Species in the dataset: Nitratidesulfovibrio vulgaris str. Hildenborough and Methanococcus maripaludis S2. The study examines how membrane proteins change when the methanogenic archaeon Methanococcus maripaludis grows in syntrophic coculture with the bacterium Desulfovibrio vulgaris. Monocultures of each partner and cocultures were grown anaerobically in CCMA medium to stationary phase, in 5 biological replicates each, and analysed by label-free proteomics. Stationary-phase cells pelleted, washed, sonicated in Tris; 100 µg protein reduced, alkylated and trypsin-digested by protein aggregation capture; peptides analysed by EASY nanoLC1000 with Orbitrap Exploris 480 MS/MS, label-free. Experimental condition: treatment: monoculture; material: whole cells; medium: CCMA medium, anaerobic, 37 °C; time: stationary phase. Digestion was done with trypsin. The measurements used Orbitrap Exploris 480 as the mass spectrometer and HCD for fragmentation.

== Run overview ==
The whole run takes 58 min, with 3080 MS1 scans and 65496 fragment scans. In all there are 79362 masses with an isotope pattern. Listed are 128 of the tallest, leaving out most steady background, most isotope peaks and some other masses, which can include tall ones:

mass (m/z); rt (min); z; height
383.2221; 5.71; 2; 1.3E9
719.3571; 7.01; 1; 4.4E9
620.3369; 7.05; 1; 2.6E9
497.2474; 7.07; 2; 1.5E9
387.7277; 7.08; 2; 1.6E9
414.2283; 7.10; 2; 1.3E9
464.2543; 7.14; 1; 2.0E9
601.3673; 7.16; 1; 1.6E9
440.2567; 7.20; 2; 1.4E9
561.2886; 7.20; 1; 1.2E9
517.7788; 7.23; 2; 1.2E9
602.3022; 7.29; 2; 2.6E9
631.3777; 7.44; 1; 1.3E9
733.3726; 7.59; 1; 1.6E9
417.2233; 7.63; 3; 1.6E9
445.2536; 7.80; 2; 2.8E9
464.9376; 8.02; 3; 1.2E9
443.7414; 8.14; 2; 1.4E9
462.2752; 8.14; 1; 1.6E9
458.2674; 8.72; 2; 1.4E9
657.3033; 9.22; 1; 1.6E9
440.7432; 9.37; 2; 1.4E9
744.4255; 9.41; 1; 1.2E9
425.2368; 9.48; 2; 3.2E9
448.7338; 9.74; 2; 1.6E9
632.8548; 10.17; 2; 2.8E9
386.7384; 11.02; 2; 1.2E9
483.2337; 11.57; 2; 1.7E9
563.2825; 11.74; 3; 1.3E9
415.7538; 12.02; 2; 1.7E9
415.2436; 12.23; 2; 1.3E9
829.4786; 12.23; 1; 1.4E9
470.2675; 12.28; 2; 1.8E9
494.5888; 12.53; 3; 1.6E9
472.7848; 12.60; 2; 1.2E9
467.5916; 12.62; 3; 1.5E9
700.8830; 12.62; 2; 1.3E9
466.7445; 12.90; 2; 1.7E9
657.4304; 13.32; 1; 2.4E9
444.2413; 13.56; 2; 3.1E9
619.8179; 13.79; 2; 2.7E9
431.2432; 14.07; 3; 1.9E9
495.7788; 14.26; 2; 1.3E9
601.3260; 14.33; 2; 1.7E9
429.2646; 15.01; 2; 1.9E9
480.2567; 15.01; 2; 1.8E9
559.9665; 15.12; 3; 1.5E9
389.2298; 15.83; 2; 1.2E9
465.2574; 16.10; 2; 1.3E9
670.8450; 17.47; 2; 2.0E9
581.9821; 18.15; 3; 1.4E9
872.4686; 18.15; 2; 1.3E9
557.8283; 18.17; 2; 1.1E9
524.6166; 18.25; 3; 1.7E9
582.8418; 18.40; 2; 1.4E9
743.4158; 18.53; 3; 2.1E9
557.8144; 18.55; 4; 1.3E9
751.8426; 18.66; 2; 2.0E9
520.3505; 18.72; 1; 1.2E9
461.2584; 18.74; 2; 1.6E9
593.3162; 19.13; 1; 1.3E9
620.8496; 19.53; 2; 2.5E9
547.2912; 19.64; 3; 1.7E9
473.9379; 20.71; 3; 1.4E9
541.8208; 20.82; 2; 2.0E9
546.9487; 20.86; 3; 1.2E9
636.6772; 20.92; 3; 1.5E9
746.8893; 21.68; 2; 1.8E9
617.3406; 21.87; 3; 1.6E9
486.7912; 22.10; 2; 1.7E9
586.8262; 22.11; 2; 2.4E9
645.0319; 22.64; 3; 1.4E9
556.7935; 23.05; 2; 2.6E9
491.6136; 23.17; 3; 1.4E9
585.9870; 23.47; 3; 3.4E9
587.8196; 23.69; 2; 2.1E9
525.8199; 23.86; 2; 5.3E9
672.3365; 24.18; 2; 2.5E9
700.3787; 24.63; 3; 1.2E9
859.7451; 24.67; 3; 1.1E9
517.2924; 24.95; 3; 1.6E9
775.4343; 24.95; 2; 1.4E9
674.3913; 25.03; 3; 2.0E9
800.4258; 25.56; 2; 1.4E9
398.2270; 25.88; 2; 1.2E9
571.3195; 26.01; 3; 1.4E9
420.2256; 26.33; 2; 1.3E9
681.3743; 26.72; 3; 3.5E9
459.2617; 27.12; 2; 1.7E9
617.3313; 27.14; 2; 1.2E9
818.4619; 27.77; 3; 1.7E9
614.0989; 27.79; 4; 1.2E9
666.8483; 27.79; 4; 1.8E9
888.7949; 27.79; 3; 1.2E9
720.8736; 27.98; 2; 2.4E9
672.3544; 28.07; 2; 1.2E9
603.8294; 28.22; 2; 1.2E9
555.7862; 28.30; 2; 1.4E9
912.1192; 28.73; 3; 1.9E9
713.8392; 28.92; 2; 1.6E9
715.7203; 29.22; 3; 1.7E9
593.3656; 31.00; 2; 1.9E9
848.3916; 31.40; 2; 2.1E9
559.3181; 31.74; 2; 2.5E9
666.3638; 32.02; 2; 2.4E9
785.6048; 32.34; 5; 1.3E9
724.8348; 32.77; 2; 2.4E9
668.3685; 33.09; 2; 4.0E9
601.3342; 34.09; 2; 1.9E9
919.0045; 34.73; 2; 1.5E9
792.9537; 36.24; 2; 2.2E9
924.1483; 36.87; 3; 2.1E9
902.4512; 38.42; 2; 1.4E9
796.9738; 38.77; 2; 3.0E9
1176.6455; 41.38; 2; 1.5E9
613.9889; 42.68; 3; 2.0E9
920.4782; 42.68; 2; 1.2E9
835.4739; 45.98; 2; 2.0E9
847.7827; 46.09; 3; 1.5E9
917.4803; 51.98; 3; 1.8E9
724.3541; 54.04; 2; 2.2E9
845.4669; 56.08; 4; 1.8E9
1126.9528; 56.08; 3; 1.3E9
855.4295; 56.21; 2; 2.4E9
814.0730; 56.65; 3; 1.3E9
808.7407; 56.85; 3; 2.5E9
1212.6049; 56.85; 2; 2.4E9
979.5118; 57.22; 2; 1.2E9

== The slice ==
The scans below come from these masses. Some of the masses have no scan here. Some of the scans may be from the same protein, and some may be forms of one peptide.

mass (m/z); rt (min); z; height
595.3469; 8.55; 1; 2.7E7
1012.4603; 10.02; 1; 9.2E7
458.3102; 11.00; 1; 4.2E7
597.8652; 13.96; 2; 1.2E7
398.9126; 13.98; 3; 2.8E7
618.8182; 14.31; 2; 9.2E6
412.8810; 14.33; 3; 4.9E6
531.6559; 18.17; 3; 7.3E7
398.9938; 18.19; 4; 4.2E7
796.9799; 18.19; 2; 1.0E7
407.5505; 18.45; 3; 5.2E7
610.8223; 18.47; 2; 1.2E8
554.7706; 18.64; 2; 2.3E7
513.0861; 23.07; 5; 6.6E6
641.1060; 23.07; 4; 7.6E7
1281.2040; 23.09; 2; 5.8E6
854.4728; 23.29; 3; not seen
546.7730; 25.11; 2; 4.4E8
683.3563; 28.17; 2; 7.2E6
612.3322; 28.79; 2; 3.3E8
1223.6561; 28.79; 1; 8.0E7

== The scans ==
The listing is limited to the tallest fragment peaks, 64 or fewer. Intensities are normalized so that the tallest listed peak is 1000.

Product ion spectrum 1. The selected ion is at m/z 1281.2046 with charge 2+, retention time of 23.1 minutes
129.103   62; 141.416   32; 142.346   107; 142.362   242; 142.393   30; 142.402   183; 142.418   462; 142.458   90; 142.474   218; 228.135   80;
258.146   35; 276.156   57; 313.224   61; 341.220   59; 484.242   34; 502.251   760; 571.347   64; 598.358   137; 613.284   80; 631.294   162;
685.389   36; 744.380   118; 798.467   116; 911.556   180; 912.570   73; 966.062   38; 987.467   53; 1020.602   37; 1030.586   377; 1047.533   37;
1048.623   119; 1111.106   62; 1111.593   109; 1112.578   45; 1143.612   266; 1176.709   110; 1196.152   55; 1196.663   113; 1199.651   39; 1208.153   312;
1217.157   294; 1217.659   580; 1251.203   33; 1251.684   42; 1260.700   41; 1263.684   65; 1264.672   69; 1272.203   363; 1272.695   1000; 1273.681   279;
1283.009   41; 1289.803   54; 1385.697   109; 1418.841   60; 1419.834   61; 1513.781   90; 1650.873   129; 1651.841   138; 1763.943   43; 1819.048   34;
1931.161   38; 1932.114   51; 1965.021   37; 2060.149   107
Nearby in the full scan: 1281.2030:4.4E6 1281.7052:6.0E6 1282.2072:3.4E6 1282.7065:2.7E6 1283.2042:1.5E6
Best match: AVGIKESLIHKIERNEIEPEEK (99%)
Protein: Conserved hypothetical archaeal protein (MMP1646, Q6LWR1)
Peak labels: 1272.695 -> prec-NH3²⁺, 502.251 -> y4, 1030.586 -> b18²⁺, 1272.203 -> prec-H2O²⁺, 1208.153 -> b21²⁺, 1143.612 -> b20²⁺, 911.556 -> b9, 631.294 -> y5, 598.358 -> b6, 1650.873 -> y13, 1048.623 -> b10, 744.380 -> y6, 798.467 -> b8, 1196.663 -> y20²⁺ iso1, 1176.709 -> b11, 1385.697 -> y11, 2060.149 -> b18, 1513.781 -> y12, 613.284 -> y5-H2O, 228.135 -> b3, 1111.106 -> y18²⁺, 129.103 -> y1-H2O, 1419.834 -> b13 iso1, 313.224 -> a4, 1418.841 -> b13, 341.220 -> b4, 276.156 -> y2, 1196.152 -> y20²⁺, 1289.803 -> b12, 987.467 -> y8, 1763.943 -> y14, 1199.651 -> b21-NH3²⁺, 966.062 -> b17²⁺, 685.389 -> b7, 258.146 -> y2-H2O, 484.242 -> y4-H2O

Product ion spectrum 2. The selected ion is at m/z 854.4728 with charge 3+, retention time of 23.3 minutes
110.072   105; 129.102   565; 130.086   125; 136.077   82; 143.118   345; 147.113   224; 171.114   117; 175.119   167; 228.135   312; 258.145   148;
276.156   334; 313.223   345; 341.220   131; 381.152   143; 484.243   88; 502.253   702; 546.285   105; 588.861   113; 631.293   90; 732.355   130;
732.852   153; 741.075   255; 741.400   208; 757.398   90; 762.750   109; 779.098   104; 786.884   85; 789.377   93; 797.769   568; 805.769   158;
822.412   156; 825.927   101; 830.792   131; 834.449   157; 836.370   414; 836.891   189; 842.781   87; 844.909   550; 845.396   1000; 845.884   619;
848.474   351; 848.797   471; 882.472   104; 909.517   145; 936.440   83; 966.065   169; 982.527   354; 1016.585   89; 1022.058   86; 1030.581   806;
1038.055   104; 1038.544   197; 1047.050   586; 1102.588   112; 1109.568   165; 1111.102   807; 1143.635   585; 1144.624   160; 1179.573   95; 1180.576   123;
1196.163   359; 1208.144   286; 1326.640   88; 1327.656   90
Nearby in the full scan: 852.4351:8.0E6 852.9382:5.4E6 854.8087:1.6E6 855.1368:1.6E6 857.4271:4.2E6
The same neutral mass as scan 1, at another charge and at about the same time. Recurring here: that scan's b18²⁺, b20²⁺, b21²⁺, y2, y4, y5, y18²⁺ and y20²⁺.
Best match: AVGIKESLIHKIERNEIEPEEK (99%)
Protein: Conserved hypothetical archaeal protein (MMP1646, Q6LWR1)
Peak labels: 1111.102 -> y18²⁺, 1030.581 -> b18²⁺, 502.253 -> y4, 1047.050 -> y17²⁺, 1143.635 -> b20²⁺, 797.769 -> y20³⁺, 129.102 -> y1-H2O, 848.797 -> prec-NH3³⁺, 1196.163 -> y20²⁺, 982.527 -> y16²⁺, 848.474 -> prec-H2O³⁺, 143.118 -> a2, 313.223 -> a4, 276.156 -> y2, 228.135 -> b3, 1208.144 -> b21²⁺, 147.113 -> y1, 1038.544 -> y17-NH3²⁺, 966.065 -> b17²⁺, 258.145 -> y2-H2O, 909.517 -> b16²⁺, 830.792 -> y21³⁺, 341.220 -> b4, 130.086 -> y1-NH3, 171.114 -> b2, 588.861 -> b11²⁺, 1102.588 -> y18-NH3²⁺, 110.072 -> imm. H, 882.472 -> y14²⁺, 1038.055 -> y17-H2O²⁺, 825.927 -> y13²⁺, 757.398 -> y12²⁺, 631.293 -> y5, 484.243 -> y4-H2O, 1022.058 -> b18-NH3²⁺

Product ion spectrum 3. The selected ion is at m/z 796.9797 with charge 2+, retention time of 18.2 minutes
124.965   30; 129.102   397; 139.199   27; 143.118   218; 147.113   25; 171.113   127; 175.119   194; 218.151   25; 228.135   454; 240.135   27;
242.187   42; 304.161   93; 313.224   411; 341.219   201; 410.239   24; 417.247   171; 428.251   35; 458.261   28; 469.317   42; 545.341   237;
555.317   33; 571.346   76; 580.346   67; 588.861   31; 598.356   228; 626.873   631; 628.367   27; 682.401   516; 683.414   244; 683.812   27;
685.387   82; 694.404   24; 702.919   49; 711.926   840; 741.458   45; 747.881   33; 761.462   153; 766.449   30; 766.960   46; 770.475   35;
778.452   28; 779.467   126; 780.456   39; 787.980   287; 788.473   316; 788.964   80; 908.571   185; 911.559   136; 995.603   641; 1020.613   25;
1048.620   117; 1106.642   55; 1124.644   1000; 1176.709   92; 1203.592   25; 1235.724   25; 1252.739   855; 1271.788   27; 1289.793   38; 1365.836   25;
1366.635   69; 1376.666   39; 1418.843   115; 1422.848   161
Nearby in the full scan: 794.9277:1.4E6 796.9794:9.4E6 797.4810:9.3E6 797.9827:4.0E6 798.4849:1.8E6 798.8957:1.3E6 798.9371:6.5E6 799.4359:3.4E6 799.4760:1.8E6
Against scan 1, this peptide measures about 968.45 Da lighter. Recurring here: that scan's b4, b6, b7, b9, b10, b11, b12 and b13. Shifted by that mass, divided by the ion's charge: scan 1's y11 to 417.247 (y3 here), y12 to 545.341 (y4 here), y18²⁺ to 626.873 (y10²⁺ here), y20²⁺ to 711.926 (y12²⁺ here).
Best match: AVGIKESLIHKIER (99%)
Protein: Conserved hypothetical archaeal protein (MMP1646, Q6LWR1)
Peak labels: 1124.644 -> y9, 1252.739 -> y10, 711.926 -> y12²⁺, 995.603 -> y8, 626.873 -> y10²⁺, 682.401 -> y5, 228.135 -> b3, 313.224 -> a4, 788.473 -> prec-NH3²⁺, 787.980 -> prec-H2O²⁺, 683.414 -> y11²⁺, 545.341 -> y4, 598.356 -> b6, 143.118 -> a2, 341.219 -> b4, 175.119 -> y1, 908.571 -> y7, 417.247 -> y3, 1422.848 -> y12, 761.462 -> y13²⁺, 911.559 -> b9, 171.113 -> b2, 1048.620 -> b10, 1418.843 -> b13, 304.161 -> y2, 1176.709 -> b11, 685.387 -> b7, 580.346 -> b6-H2O, 1106.642 -> y9-H2O, 702.919 -> y12-H2O²⁺, 242.187 -> internal IK, 469.317 -> b5, 780.456 -> b8-H2O, 1289.793 -> b12, 428.251 -> internal GIKE, 588.861 -> b11²⁺, 458.261 -> internal IKES, 778.452 -> y6-NH3, 1271.788 -> b12-H2O, 1235.724 -> y10-NH3, 1365.836 -> y11

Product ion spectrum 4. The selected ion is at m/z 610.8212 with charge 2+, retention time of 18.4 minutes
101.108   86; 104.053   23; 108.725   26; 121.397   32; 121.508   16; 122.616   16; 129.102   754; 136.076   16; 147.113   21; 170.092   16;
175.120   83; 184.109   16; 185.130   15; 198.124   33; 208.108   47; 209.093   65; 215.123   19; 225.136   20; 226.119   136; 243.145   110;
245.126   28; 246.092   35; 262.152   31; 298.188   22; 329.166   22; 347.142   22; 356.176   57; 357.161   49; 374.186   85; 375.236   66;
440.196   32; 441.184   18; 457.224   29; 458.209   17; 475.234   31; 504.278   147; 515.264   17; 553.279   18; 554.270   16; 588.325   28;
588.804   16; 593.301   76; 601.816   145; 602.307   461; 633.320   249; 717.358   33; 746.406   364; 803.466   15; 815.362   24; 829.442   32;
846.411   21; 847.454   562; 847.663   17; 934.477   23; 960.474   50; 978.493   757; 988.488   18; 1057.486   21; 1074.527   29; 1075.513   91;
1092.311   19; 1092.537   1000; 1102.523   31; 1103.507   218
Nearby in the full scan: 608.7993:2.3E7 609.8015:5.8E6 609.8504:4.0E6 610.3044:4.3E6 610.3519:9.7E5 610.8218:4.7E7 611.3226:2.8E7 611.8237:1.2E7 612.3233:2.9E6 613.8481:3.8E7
Best match: KNMTLEELSR (50%); or KNMTIEELSR (50%)
The sequence fits with Ile and with Leu.
Protein: Conserved hypothetical archaeal protein (MMP1646, Q6LWR1)
Peak labels under the best match: 1092.537 -> y9, 978.493 -> y8, 847.454 -> y7, 602.307 -> prec-NH3²⁺, 746.406 -> y6, 633.320 -> y5, 504.278 -> y4, 601.816 -> prec-H2O²⁺, 226.119 -> b2-NH3, 243.145 -> b2, 1075.513 -> y9-NH3, 101.108 -> a1, 374.186 -> b3, 175.120 -> y1, 375.236 -> y3, 356.176 -> b3-H2O, 357.161 -> b3-NH3, 246.092 -> internal NM, 717.358 -> b6, 829.442 -> y7-H2O, 475.234 -> b4, 262.152 -> y2, 1074.527 -> y9-H2O, 457.224 -> b4-H2O, 245.126 -> y2-NH3, 104.053 -> imm. M, 347.142 -> internal NMT, 846.411 -> b7, 225.136 -> b2-H2O, 458.209 -> b4-NH3

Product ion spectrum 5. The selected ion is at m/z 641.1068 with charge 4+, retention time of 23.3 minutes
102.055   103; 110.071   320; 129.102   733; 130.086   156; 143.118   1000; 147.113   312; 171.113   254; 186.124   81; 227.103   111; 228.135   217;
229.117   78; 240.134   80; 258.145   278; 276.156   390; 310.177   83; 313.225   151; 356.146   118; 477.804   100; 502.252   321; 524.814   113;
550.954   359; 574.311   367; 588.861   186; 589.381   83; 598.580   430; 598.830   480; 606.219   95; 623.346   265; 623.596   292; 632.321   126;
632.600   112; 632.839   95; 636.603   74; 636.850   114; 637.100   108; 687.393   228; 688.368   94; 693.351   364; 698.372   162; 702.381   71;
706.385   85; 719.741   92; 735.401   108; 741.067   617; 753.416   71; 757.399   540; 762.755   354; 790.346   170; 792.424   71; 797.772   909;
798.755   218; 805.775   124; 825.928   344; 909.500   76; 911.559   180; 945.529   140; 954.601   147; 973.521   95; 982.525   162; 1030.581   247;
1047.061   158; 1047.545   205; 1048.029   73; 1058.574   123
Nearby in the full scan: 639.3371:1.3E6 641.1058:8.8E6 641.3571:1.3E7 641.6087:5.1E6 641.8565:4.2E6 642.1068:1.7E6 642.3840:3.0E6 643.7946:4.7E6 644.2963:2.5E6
Same neutral mass as scan 2, at another charge and at about the same time. Shared peaks include that scan's b18²⁺, y1, y2, y4, y12²⁺, y13²⁺, y16²⁺ and y20³⁺.
Best match: AVGIKESLIHKIERNEIEPEEK (99%)
Protein: Conserved hypothetical archaeal protein (MMP1646, Q6LWR1)
Peak labels: 143.118 -> a2, 797.772 -> y20³⁺, 129.102 -> y1-H2O, 741.067 -> y18³⁺, 757.399 -> y12²⁺, 598.830 -> y20⁴⁺ iso1, 598.580 -> y20⁴⁺, 276.156 -> y2, 693.351 -> y11²⁺, 550.954 -> y13³⁺, 762.755 -> b20³⁺, 825.928 -> y13²⁺, 502.252 -> y4, 110.071 -> imm. H, 147.113 -> y1, 623.596 -> y21⁴⁺ iso1, 258.145 -> y2-H2O, 623.346 -> y21⁴⁺, 171.113 -> b2, 1030.581 -> b18²⁺, 687.393 -> b18³⁺, 228.135 -> b3, 588.861 -> b11²⁺, 911.559 -> b9, 698.372 -> y17³⁺, 982.525 -> y16²⁺, 130.086 -> y1-NH3, 805.775 -> b21³⁺, 356.146 -> internal EPE, 636.850 -> prec-NH3⁴⁺, 524.814 -> b10²⁺, 227.103 -> internal EP, 637.100 -> prec-NH3⁴⁺ iso1, 102.055 -> imm. E, 973.521 -> y16-H2O²⁺, 719.741 -> b19³⁺, 636.603 -> prec-H2O⁴⁺

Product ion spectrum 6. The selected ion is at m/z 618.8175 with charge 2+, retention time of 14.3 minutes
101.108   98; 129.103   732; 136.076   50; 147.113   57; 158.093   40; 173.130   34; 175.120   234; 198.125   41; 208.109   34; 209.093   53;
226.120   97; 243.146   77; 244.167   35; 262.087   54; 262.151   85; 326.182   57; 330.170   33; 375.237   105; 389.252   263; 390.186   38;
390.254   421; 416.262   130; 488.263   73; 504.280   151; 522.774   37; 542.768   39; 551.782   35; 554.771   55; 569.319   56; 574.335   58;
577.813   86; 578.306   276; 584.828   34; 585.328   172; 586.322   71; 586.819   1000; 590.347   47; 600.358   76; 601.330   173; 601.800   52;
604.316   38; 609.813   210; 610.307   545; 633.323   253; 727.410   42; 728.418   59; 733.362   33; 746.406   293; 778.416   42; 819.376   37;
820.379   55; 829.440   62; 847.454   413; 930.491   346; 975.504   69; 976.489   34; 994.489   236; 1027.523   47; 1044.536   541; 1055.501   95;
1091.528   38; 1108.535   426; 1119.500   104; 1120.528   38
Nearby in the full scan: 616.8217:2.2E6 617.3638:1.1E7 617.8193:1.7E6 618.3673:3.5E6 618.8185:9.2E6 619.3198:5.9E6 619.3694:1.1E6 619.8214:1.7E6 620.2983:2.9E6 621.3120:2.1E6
Best match: KNM[Oxidation]TLEELSR (50%); or KNM[Oxidation]TIEELSR (50%)
The sequence fits with Ile and with Leu.
Protein: Conserved hypothetical archaeal protein (MMP1646, Q6LWR1)
Peak labels under the best match: 586.819 -> prec-CH4SO²⁺, 610.307 -> prec-NH3²⁺, 1044.536 -> y9-CH4SO, 1108.535 -> y9, 847.454 -> y7, 930.491 -> y8-CH4SO, 746.406 -> y6, 633.323 -> y5, 994.489 -> y8, 175.120 -> y1, 609.813 -> prec-H2O²⁺, 504.280 -> y4, 375.237 -> y3, 101.108 -> a1, 226.120 -> b2-NH3, 262.151 -> y2, 243.146 -> b2, 829.440 -> y7-H2O, 326.182 -> b3-CH4SO, 554.771 -> y9²⁺, 158.093 -> y1-NH3, 390.186 -> b3, 604.316 -> b5, 522.774 -> y9-CH4SO²⁺, 976.489 -> y8-H2O, 330.170 -> internal ELS, 733.362 -> b6

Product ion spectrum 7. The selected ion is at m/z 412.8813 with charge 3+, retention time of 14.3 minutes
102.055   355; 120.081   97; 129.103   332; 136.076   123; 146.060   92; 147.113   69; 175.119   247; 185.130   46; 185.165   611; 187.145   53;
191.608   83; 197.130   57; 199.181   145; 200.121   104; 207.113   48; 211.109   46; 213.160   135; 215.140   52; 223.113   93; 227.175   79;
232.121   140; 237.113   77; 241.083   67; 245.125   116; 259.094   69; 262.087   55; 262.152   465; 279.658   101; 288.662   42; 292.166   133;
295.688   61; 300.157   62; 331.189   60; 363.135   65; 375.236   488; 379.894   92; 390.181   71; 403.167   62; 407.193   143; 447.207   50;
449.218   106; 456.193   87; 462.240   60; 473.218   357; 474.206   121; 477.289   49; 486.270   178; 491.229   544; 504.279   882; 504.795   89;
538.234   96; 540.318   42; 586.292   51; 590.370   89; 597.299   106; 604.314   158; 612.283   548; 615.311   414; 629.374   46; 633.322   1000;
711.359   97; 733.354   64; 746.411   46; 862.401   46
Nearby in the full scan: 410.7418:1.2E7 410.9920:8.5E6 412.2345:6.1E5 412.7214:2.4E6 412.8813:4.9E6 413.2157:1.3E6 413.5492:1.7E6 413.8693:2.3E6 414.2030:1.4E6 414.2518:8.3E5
Best match: KNM[Oxidation]TLEELSR (50%); or KNM[Oxidation]TIEELSR (50%)
The sequence fits with Ile and with Leu.
Protein: Conserved hypothetical archaeal protein (MMP1646, Q6LWR1)
Peak labels under the best match: 633.322 -> y5, 504.279 -> y4, 491.229 -> b4, 375.236 -> y3, 262.152 -> y2, 615.311 -> y5-H2O, 473.218 -> b4-H2O, 102.055 -> imm. E, 175.119 -> y1, 486.270 -> y4-H2O, 604.314 -> b5, 474.206 -> b4-NH3, 245.125 -> y2-NH3, 237.113 -> b4-H2O²⁺, 390.181 -> b3, 259.094 -> internal EE, 241.083 -> internal EE-H2O, 363.135 -> internal NM[Oxidation]T, 733.354 -> b6, 197.130 -> internal TL-H2O, 262.087 -> internal NM[Oxidation], 187.145 -> internal TL-CO, 215.140 -> internal TL, 862.401 -> b7, 746.411 -> y6, 540.318 -> b5-CH4SO

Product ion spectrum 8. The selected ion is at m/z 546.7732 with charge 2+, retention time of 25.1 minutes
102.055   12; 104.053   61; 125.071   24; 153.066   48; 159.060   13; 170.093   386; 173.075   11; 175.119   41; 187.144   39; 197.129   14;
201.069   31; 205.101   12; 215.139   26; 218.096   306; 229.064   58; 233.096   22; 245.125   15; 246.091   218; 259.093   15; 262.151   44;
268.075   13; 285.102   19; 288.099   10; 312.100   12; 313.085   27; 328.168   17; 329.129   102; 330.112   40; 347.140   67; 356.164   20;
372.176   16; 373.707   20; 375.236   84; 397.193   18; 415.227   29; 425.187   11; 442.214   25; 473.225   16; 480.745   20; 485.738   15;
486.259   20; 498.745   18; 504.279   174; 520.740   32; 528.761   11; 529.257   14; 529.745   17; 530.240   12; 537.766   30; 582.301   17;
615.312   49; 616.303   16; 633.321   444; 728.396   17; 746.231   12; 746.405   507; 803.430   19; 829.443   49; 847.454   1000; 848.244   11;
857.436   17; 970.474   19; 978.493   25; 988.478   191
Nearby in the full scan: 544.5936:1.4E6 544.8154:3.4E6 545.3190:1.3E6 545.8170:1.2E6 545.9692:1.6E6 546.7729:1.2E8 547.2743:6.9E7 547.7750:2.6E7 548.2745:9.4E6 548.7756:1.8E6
Best match: NMTLEELSR (50%); or NMTIEELSR (50%)
The sequence fits with Ile and with Leu.
Protein: Conserved hypothetical archaeal protein (MMP1646, Q6LWR1)
Peak labels under the best match: 847.454 -> y7, 746.405 -> y6, 633.321 -> y5, 218.096 -> a2, 246.091 -> b2, 504.279 -> y4, 329.129 -> b3-H2O, 375.236 -> y3, 347.140 -> b3, 104.053 -> imm. M, 229.064 -> b2-NH3, 829.443 -> y7-H2O, 615.312 -> y5-H2O, 262.151 -> y2, 175.119 -> y1, 330.112 -> b3-NH3, 187.144 -> internal TL-CO, 537.766 -> prec-H2O²⁺, 415.227 -> y7-H2O²⁺, 215.139 -> internal TL, 978.493 -> y8, 442.214 -> b4-H2O, 233.096 -> internal MT, 480.745 -> y8-H2O²⁺, 373.707 -> y6²⁺, 728.396 -> y6-H2O, 473.225 -> internal TLEE, 372.176 -> internal LEE, 259.093 -> internal EE, 245.125 -> y2-NH3, 197.129 -> internal TL-H2O, 102.055 -> imm. E, 205.101 -> internal MT-CO

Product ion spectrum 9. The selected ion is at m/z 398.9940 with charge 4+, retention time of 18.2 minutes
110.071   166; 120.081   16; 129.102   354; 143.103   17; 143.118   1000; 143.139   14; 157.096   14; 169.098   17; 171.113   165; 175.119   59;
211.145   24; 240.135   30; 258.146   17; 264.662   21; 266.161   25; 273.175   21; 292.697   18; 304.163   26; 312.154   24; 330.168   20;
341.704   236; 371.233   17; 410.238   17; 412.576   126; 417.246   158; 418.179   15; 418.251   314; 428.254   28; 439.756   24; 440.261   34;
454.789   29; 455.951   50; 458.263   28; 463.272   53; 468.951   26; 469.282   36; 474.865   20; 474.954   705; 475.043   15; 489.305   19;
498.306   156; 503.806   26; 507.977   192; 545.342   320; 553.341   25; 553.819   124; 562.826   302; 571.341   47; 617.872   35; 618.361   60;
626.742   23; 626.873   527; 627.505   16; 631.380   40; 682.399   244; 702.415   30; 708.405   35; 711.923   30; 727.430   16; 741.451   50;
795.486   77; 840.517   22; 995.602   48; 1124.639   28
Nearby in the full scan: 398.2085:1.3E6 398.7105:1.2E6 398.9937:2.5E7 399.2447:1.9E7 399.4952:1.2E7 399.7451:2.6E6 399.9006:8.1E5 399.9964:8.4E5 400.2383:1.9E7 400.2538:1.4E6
The same neutral mass as scan 3, in a different charge state and at about the same time. Recurring here: that scan's y2, y3, y4, y5, y8, y9, y10²⁺ and y12²⁺.
Best match: AVGIKESLIHKIER (99%)
Protein: Conserved hypothetical archaeal protein (MMP1646, Q6LWR1)
Peak labels: 143.118 -> a2, 474.954 -> y12³⁺, 626.873 -> y10²⁺, 129.102 -> internal VG-CO, 545.342 -> y4, 418.251 -> y10³⁺, 562.826 -> y9²⁺, 682.399 -> y5, 341.704 -> y5²⁺, 507.977 -> y13³⁺, 110.071 -> imm. H, 171.113 -> b2, 417.246 -> y3, 498.306 -> y8²⁺, 553.819 -> y9-H2O²⁺, 795.486 -> y6, 618.361 -> y10-NH3²⁺, 175.119 -> y1, 455.951 -> y11³⁺, 995.602 -> y8, 617.872 -> y10-H2O²⁺, 711.923 -> y12²⁺, 240.135 -> internal KE-H2O, 454.789 -> y7²⁺, 458.263 -> internal IKES, 1124.639 -> y9, 428.254 -> internal GIKE, 304.163 -> y2, 266.161 -> internal HK, 312.154 -> internal ESL-H2O, 273.175 -> y4²⁺, 264.662 -> y4-NH3²⁺, 330.168 -> internal ESL, 489.305 -> y8-H2O²⁺, 258.146 -> internal KE, 157.096 -> internal VG

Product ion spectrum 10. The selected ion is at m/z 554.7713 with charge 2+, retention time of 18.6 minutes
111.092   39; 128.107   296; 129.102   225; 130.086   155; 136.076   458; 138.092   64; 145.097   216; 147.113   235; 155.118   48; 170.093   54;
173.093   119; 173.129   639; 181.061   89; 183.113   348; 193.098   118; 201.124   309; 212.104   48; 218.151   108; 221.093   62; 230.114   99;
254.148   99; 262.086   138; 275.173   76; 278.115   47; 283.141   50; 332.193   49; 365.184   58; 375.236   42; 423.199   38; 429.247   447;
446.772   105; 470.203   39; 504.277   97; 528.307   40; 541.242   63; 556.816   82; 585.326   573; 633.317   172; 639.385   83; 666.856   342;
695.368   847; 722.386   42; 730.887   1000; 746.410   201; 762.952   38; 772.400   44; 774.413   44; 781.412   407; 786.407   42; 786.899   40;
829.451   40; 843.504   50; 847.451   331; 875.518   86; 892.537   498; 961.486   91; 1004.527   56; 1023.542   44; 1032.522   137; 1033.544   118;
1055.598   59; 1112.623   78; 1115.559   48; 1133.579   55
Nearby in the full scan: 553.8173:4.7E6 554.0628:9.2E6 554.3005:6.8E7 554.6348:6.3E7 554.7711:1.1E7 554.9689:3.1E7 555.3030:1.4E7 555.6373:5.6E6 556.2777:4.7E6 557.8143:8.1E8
Best match: NM[Oxidation]TLEELSR (45%); or NM[Oxidation]TIEELSR (45%)
The sequence fits with Ile and with Leu.
Protein: Conserved hypothetical archaeal protein (MMP1646, Q6LWR1)
Peak labels under the best match: 847.451 -> y7, 746.410 -> y6, 633.317 -> y5, 262.086 -> b2, 504.277 -> y4, 375.236 -> y3

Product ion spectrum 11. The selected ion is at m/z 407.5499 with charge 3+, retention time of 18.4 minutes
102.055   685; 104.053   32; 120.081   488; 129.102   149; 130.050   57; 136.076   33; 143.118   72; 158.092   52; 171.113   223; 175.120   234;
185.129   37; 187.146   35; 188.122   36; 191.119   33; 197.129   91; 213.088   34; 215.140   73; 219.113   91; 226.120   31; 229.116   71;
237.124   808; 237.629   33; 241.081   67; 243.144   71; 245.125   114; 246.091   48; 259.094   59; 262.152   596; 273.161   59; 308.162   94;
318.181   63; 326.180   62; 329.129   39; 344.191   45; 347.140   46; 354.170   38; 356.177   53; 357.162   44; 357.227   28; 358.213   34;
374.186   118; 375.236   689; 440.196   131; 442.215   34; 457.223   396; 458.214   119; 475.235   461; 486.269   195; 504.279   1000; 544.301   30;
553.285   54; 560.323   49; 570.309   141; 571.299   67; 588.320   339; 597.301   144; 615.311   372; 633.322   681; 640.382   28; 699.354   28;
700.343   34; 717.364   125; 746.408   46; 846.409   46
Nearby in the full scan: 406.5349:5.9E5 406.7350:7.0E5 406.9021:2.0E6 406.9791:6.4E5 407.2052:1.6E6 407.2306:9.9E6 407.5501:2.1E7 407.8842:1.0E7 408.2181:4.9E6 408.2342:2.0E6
Best match: KNMTLEELSR (50%); or KNMTIEELSR (50%)
The sequence fits with Ile and with Leu.
Protein: Conserved hypothetical archaeal protein (MMP1646, Q6LWR1)
Peak labels under the best match: 504.279 -> y4, 375.236 -> y3, 102.055 -> imm. E, 633.322 -> y5, 262.152 -> y2, 475.235 -> b4, 457.223 -> b4-H2O, 615.311 -> y5-H2O, 588.320 -> b5, 175.120 -> y1, 486.269 -> y4-H2O, 570.309 -> b5-H2O, 717.364 -> b6, 374.186 -> b3, 245.125 -> y2-NH3, 308.162 -> y5-H2O²⁺, 197.129 -> internal TL-H2O, 215.140 -> internal TL, 243.144 -> b2, 229.116 -> b4-H2O²⁺, 241.081 -> internal EE-H2O, 259.094 -> internal EE, 356.177 -> b3-H2O, 158.092 -> y1-NH3, 560.323 -> a5, 246.091 -> internal NM, 846.409 -> b7, 347.140 -> internal NMT, 746.408 -> y6, 357.162 -> b3-NH3, 329.129 -> internal NMT-H2O, 188.122 -> y3²⁺, 187.146 -> internal TL-CO, 358.213 -> y3-NH3, 104.053 -> imm. M, 226.120 -> b2-NH3, 699.354 -> b6-H2O, 357.227 -> y3-H2O

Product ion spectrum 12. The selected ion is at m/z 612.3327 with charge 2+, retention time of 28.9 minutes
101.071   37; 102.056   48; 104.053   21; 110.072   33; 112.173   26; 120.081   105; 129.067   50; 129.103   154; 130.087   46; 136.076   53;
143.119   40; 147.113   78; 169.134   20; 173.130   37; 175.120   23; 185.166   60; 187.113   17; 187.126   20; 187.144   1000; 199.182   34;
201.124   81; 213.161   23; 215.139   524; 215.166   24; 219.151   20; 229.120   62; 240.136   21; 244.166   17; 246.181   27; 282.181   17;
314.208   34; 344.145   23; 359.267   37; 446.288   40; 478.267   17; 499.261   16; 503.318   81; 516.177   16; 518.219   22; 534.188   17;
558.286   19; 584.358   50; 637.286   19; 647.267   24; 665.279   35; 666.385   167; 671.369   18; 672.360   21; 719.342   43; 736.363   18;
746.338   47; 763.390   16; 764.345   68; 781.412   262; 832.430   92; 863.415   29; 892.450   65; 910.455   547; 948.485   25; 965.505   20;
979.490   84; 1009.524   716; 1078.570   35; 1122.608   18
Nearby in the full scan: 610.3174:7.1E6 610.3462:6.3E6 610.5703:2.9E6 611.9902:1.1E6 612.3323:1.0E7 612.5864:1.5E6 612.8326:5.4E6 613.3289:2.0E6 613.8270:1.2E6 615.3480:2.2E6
Best match: TLVEDYGSLVK (99%)
Protein: Conserved hypothetical archaeal protein (MMP1646, Q6LWR1)
Peak labels: 187.144 -> a2, 1009.524 -> y9, 910.455 -> y8, 215.139 -> b2, 781.412 -> y7, 666.385 -> y6, 129.103 -> y1-H2O, 503.318 -> y5, 201.124 -> internal SL, 147.113 -> y1, 892.450 -> y8-H2O, 229.120 -> internal VE, 185.166 -> internal LV-CO, 136.076 -> imm. Y, 102.056 -> imm. E, 130.087 -> y1-NH3, 173.130 -> internal SL-CO, 359.267 -> y3, 314.208 -> b3, 246.181 -> y2, 213.161 -> internal LV, 344.145 -> internal VED, 1122.608 -> y10

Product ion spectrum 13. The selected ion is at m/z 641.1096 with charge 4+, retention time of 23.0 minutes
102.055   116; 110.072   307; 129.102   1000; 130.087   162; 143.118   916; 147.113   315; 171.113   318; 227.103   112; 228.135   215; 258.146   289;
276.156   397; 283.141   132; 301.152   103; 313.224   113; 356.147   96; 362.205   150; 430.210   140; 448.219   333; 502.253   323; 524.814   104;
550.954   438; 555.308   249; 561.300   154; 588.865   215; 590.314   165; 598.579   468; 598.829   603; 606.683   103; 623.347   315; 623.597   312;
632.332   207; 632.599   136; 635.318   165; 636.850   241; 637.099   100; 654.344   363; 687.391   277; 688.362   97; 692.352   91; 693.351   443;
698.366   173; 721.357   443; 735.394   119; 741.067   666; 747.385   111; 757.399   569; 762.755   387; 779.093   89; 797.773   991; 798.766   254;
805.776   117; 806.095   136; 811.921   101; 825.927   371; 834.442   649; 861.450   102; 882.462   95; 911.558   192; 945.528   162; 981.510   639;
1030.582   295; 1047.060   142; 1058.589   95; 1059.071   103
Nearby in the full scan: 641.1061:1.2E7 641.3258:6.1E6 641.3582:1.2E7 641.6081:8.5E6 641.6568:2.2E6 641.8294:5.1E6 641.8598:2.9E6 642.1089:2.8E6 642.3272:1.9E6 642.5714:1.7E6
Same precursor as scan 5 and at about the same time. The peaks in common include that scan's y12²⁺, y13²⁺, y13³⁺, y17³⁺, y18³⁺, y20³⁺, y20⁴⁺ and y21⁴⁺.
Best match: AVGIKESLIHKIERNEIEPEEK (99%)
Protein: Conserved hypothetical archaeal protein (MMP1646, Q6LWR1)
Peak labels: 129.102 -> y1-H2O, 797.773 -> y20³⁺, 143.118 -> a2, 741.067 -> y18³⁺, 598.829 -> y20⁴⁺ iso1, 757.399 -> y12²⁺, 598.579 -> y20⁴⁺, 693.351 -> y11²⁺, 550.954 -> y13³⁺, 276.156 -> y2, 762.755 -> b20³⁺, 825.927 -> y13²⁺, 502.253 -> y4, 171.113 -> b2, 147.113 -> y1, 623.347 -> y21⁴⁺, 623.597 -> y21⁴⁺ iso1, 110.072 -> imm. H, 1030.582 -> b18²⁺, 258.146 -> y2-H2O, 687.391 -> b18³⁺, 636.850 -> prec-NH3⁴⁺, 228.135 -> b3, 588.865 -> b11²⁺, 911.558 -> b9, 698.366 -> y17³⁺, 130.087 -> y1-NH3, 1047.060 -> y17²⁺, 805.776 -> b21³⁺, 102.055 -> imm. E, 227.103 -> internal EP, 524.814 -> b10²⁺, 606.683 -> b16³⁺, 637.099 -> prec-NH3⁴⁺ iso1, 356.147 -> internal EPE, 882.462 -> y14²⁺

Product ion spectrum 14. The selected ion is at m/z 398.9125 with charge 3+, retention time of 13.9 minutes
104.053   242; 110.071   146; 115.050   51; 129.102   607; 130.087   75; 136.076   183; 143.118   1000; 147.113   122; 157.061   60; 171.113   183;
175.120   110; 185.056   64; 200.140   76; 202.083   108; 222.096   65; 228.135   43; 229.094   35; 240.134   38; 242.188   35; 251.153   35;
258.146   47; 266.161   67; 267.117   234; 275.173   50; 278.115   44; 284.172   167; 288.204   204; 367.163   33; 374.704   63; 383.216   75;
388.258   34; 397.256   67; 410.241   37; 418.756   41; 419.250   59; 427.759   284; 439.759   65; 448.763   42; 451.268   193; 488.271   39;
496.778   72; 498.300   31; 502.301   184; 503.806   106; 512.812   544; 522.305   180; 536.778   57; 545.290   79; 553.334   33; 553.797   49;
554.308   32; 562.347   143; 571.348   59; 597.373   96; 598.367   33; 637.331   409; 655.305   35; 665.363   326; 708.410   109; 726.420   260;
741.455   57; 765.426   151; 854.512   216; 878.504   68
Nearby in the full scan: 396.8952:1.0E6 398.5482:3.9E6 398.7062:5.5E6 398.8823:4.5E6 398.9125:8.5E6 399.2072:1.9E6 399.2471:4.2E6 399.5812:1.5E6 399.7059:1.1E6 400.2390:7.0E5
Relative to scan 3, the neutral mass is about 398.23 Da lighter. Recurring here: scan 3's b2 and b3. Shifted by that mass: scan 3's y4 to 147.113 (y1 here), y5 to 284.172 (y2 here), y8 to 597.373 (y5 here), y9 to 726.420 (y6 here), y10 to 854.512 (y7 here).
Best match: AVGIKESLIHK (99%)
Protein: Conserved hypothetical archaeal protein (MMP1646, Q6LWR1)
Peak labels: 143.118 -> a2, 129.102 -> y1-H2O, 512.812 -> y9²⁺, 427.759 -> y7²⁺, 726.420 -> y6, 854.512 -> y7, 171.113 -> b2, 284.172 -> y2, 110.071 -> imm. H, 562.347 -> y10²⁺, 147.113 -> y1, 708.410 -> y6-H2O, 503.806 -> y9-H2O²⁺, 597.373 -> y5, 200.140 -> a3, 130.087 -> y1-NH3, 397.256 -> y3, 266.161 -> y2-H2O, 419.250 -> y7-NH3²⁺, 258.146 -> internal KE, 228.135 -> b3, 418.756 -> y7-H2O²⁺, 240.134 -> internal KE-H2O, 251.153 -> internal IH, 242.188 -> internal IK
Likely co-fragmented peptide: SNNLKDAYIR [z=3] - 175.120 -> y1, 202.083 -> b2, 288.204 -> y2, 451.268 -> y3, 522.305 -> y4, 637.331 -> y5, 765.426 -> y6

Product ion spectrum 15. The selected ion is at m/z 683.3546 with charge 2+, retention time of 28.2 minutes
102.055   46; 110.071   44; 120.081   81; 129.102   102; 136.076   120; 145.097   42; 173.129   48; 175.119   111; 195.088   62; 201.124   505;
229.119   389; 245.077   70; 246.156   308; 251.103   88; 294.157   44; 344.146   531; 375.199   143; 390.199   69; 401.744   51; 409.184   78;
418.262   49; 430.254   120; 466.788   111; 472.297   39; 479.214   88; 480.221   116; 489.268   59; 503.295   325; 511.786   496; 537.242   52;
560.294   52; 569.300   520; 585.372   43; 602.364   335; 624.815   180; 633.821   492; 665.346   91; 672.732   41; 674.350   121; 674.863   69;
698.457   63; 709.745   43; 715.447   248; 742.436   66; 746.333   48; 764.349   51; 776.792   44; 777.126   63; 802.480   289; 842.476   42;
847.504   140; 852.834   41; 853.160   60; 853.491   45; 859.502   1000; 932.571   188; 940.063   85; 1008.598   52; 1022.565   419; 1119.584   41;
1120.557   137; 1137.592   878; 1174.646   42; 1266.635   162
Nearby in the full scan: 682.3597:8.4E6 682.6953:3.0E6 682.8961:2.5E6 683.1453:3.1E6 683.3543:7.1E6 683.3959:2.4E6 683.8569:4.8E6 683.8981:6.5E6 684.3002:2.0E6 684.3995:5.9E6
Best match: VEDYGSLVKEAR (99%)
Protein: Conserved hypothetical archaeal protein (MMP1646, Q6LWR1)
Peak labels: 859.502 -> y8, 1137.592 -> y10, 344.146 -> b3, 569.300 -> y10²⁺, 201.124 -> a2, 511.786 -> y9²⁺, 633.821 -> y11²⁺, 1022.565 -> y9, 229.119 -> b2, 602.364 -> y5, 503.295 -> y4, 246.156 -> y2, 802.480 -> y7, 715.447 -> y6, 624.815 -> y11-H2O²⁺, 1266.635 -> y11, 375.199 -> y3, 1120.557 -> b10, 674.350 -> prec-H2O²⁺, 136.076 -> imm. Y, 430.254 -> y8²⁺, 175.119 -> y1, 245.077 -> internal ED, 560.294 -> y10-H2O²⁺, 401.744 -> y7²⁺, 764.349 -> b7, 746.333 -> b7-H2O, 102.055 -> imm. E, 842.476 -> y8-NH3, 1119.584 -> y10-H2O

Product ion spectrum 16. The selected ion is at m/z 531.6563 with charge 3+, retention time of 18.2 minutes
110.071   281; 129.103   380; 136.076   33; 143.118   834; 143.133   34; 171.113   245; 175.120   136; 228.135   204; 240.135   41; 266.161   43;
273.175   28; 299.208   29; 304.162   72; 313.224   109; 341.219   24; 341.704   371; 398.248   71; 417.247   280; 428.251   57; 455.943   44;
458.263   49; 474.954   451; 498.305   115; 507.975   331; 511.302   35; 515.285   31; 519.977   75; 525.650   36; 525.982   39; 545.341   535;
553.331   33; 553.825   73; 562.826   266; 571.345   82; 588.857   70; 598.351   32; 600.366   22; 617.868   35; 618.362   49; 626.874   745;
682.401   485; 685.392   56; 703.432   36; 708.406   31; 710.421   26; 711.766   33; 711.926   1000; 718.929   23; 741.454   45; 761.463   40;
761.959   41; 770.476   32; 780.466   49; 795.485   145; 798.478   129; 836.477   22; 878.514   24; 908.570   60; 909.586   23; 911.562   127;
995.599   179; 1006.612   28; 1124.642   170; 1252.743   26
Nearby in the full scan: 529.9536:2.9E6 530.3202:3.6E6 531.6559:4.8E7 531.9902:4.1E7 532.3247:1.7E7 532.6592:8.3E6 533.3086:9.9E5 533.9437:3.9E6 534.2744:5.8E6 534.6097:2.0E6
Same neutral mass as scan 9, at another charge and at about the same time. Recurring here: that scan's y8²⁺, y9, y9²⁺, y10²⁺, y11³⁺, y12²⁺, y12³⁺ and y13³⁺.
Best match: AVGIKESLIHKIER (99%)
Protein: Conserved hypothetical archaeal protein (MMP1646, Q6LWR1)
Peak labels: 711.926 -> y12²⁺, 143.118 -> a2, 626.874 -> y10²⁺, 545.341 -> y4, 682.401 -> y5, 474.954 -> y12³⁺, 341.704 -> y5²⁺, 507.975 -> y13³⁺, 110.071 -> imm. H, 417.247 -> y3, 562.826 -> y9²⁺, 171.113 -> b2, 228.135 -> b3, 995.599 -> y8, 1124.642 -> y9, 795.485 -> y6, 175.120 -> y1, 798.478 -> b8, 911.562 -> b9, 498.305 -> y8²⁺, 313.224 -> a4, 553.825 -> y9-H2O²⁺, 304.162 -> y2, 398.248 -> y6²⁺, 588.857 -> b11²⁺, 908.570 -> y7, 428.251 -> internal GIKE, 685.392 -> b7, 458.263 -> internal IKES, 618.362 -> y10-NH3²⁺, 780.466 -> b8-H2O, 455.943 -> y11³⁺, 266.161 -> internal HK, 761.959 -> y13²⁺ iso1, 761.463 -> y13²⁺, 525.982 -> prec-NH3³⁺, 525.650 -> prec-H2O³⁺, 617.868 -> y10-H2O²⁺, 770.476 -> a8, 598.351 -> b6, 299.208 -> internal GIK, 273.175 -> y4²⁺, 1252.743 -> y10, 341.219 -> b4

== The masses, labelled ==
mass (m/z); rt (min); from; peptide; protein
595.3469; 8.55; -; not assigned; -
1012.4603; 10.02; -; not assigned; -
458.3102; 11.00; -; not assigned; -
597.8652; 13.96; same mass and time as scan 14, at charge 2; AVGIKESLIHK; Conserved hypothetical archaeal protein (Q6LWR1)
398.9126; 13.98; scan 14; AVGIKESLIHK; Conserved hypothetical archaeal protein (Q6LWR1)
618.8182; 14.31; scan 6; KNM[Oxidation]TLEELSR (I or L uncertain); Conserved hypothetical archaeal protein (Q6LWR1)
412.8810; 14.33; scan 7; KNM[Oxidation]TLEELSR (I or L uncertain); Conserved hypothetical archaeal protein (Q6LWR1)
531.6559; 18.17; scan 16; AVGIKESLIHKIER; Conserved hypothetical archaeal protein (Q6LWR1)
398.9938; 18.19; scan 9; AVGIKESLIHKIER; Conserved hypothetical archaeal protein (Q6LWR1)
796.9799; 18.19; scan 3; AVGIKESLIHKIER; Conserved hypothetical archaeal protein (Q6LWR1)
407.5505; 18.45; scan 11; KNMTLEELSR (I or L uncertain); Conserved hypothetical archaeal protein (Q6LWR1)
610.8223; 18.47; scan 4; KNMTLEELSR (I or L uncertain); Conserved hypothetical archaeal protein (Q6LWR1)
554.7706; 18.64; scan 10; NM[Oxidation]TLEELSR (I or L uncertain); Conserved hypothetical archaeal protein (Q6LWR1)
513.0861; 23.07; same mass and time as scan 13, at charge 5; AVGIKESLIHKIERNEIEPEEK; Conserved hypothetical archaeal protein (Q6LWR1)
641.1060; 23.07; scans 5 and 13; AVGIKESLIHKIERNEIEPEEK; Conserved hypothetical archaeal protein (Q6LWR1)
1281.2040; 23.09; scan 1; AVGIKESLIHKIERNEIEPEEK; Conserved hypothetical archaeal protein (Q6LWR1)
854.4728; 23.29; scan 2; AVGIKESLIHKIERNEIEPEEK; Conserved hypothetical archaeal protein (Q6LWR1)
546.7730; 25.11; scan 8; NMTLEELSR (I or L uncertain); Conserved hypothetical archaeal protein (Q6LWR1)
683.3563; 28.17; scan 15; VEDYGSLVKEAR; Conserved hypothetical archaeal protein (Q6LWR1)
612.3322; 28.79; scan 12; TLVEDYGSLVK; Conserved hypothetical archaeal protein (Q6LWR1)
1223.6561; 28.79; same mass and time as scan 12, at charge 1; TLVEDYGSLVK; Conserved hypothetical archaeal protein (Q6LWR1)

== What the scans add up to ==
- Scans 1, 2, 3, 4, 5, 6, 7, 8, 9, 10, 11, 12, 13, 14, 15 and 16: 7 peptides of Conserved hypothetical archaeal protein (MMP1646, Q6LWR1). These scans cover residues 69-82 and 85-116 of its 158 residues.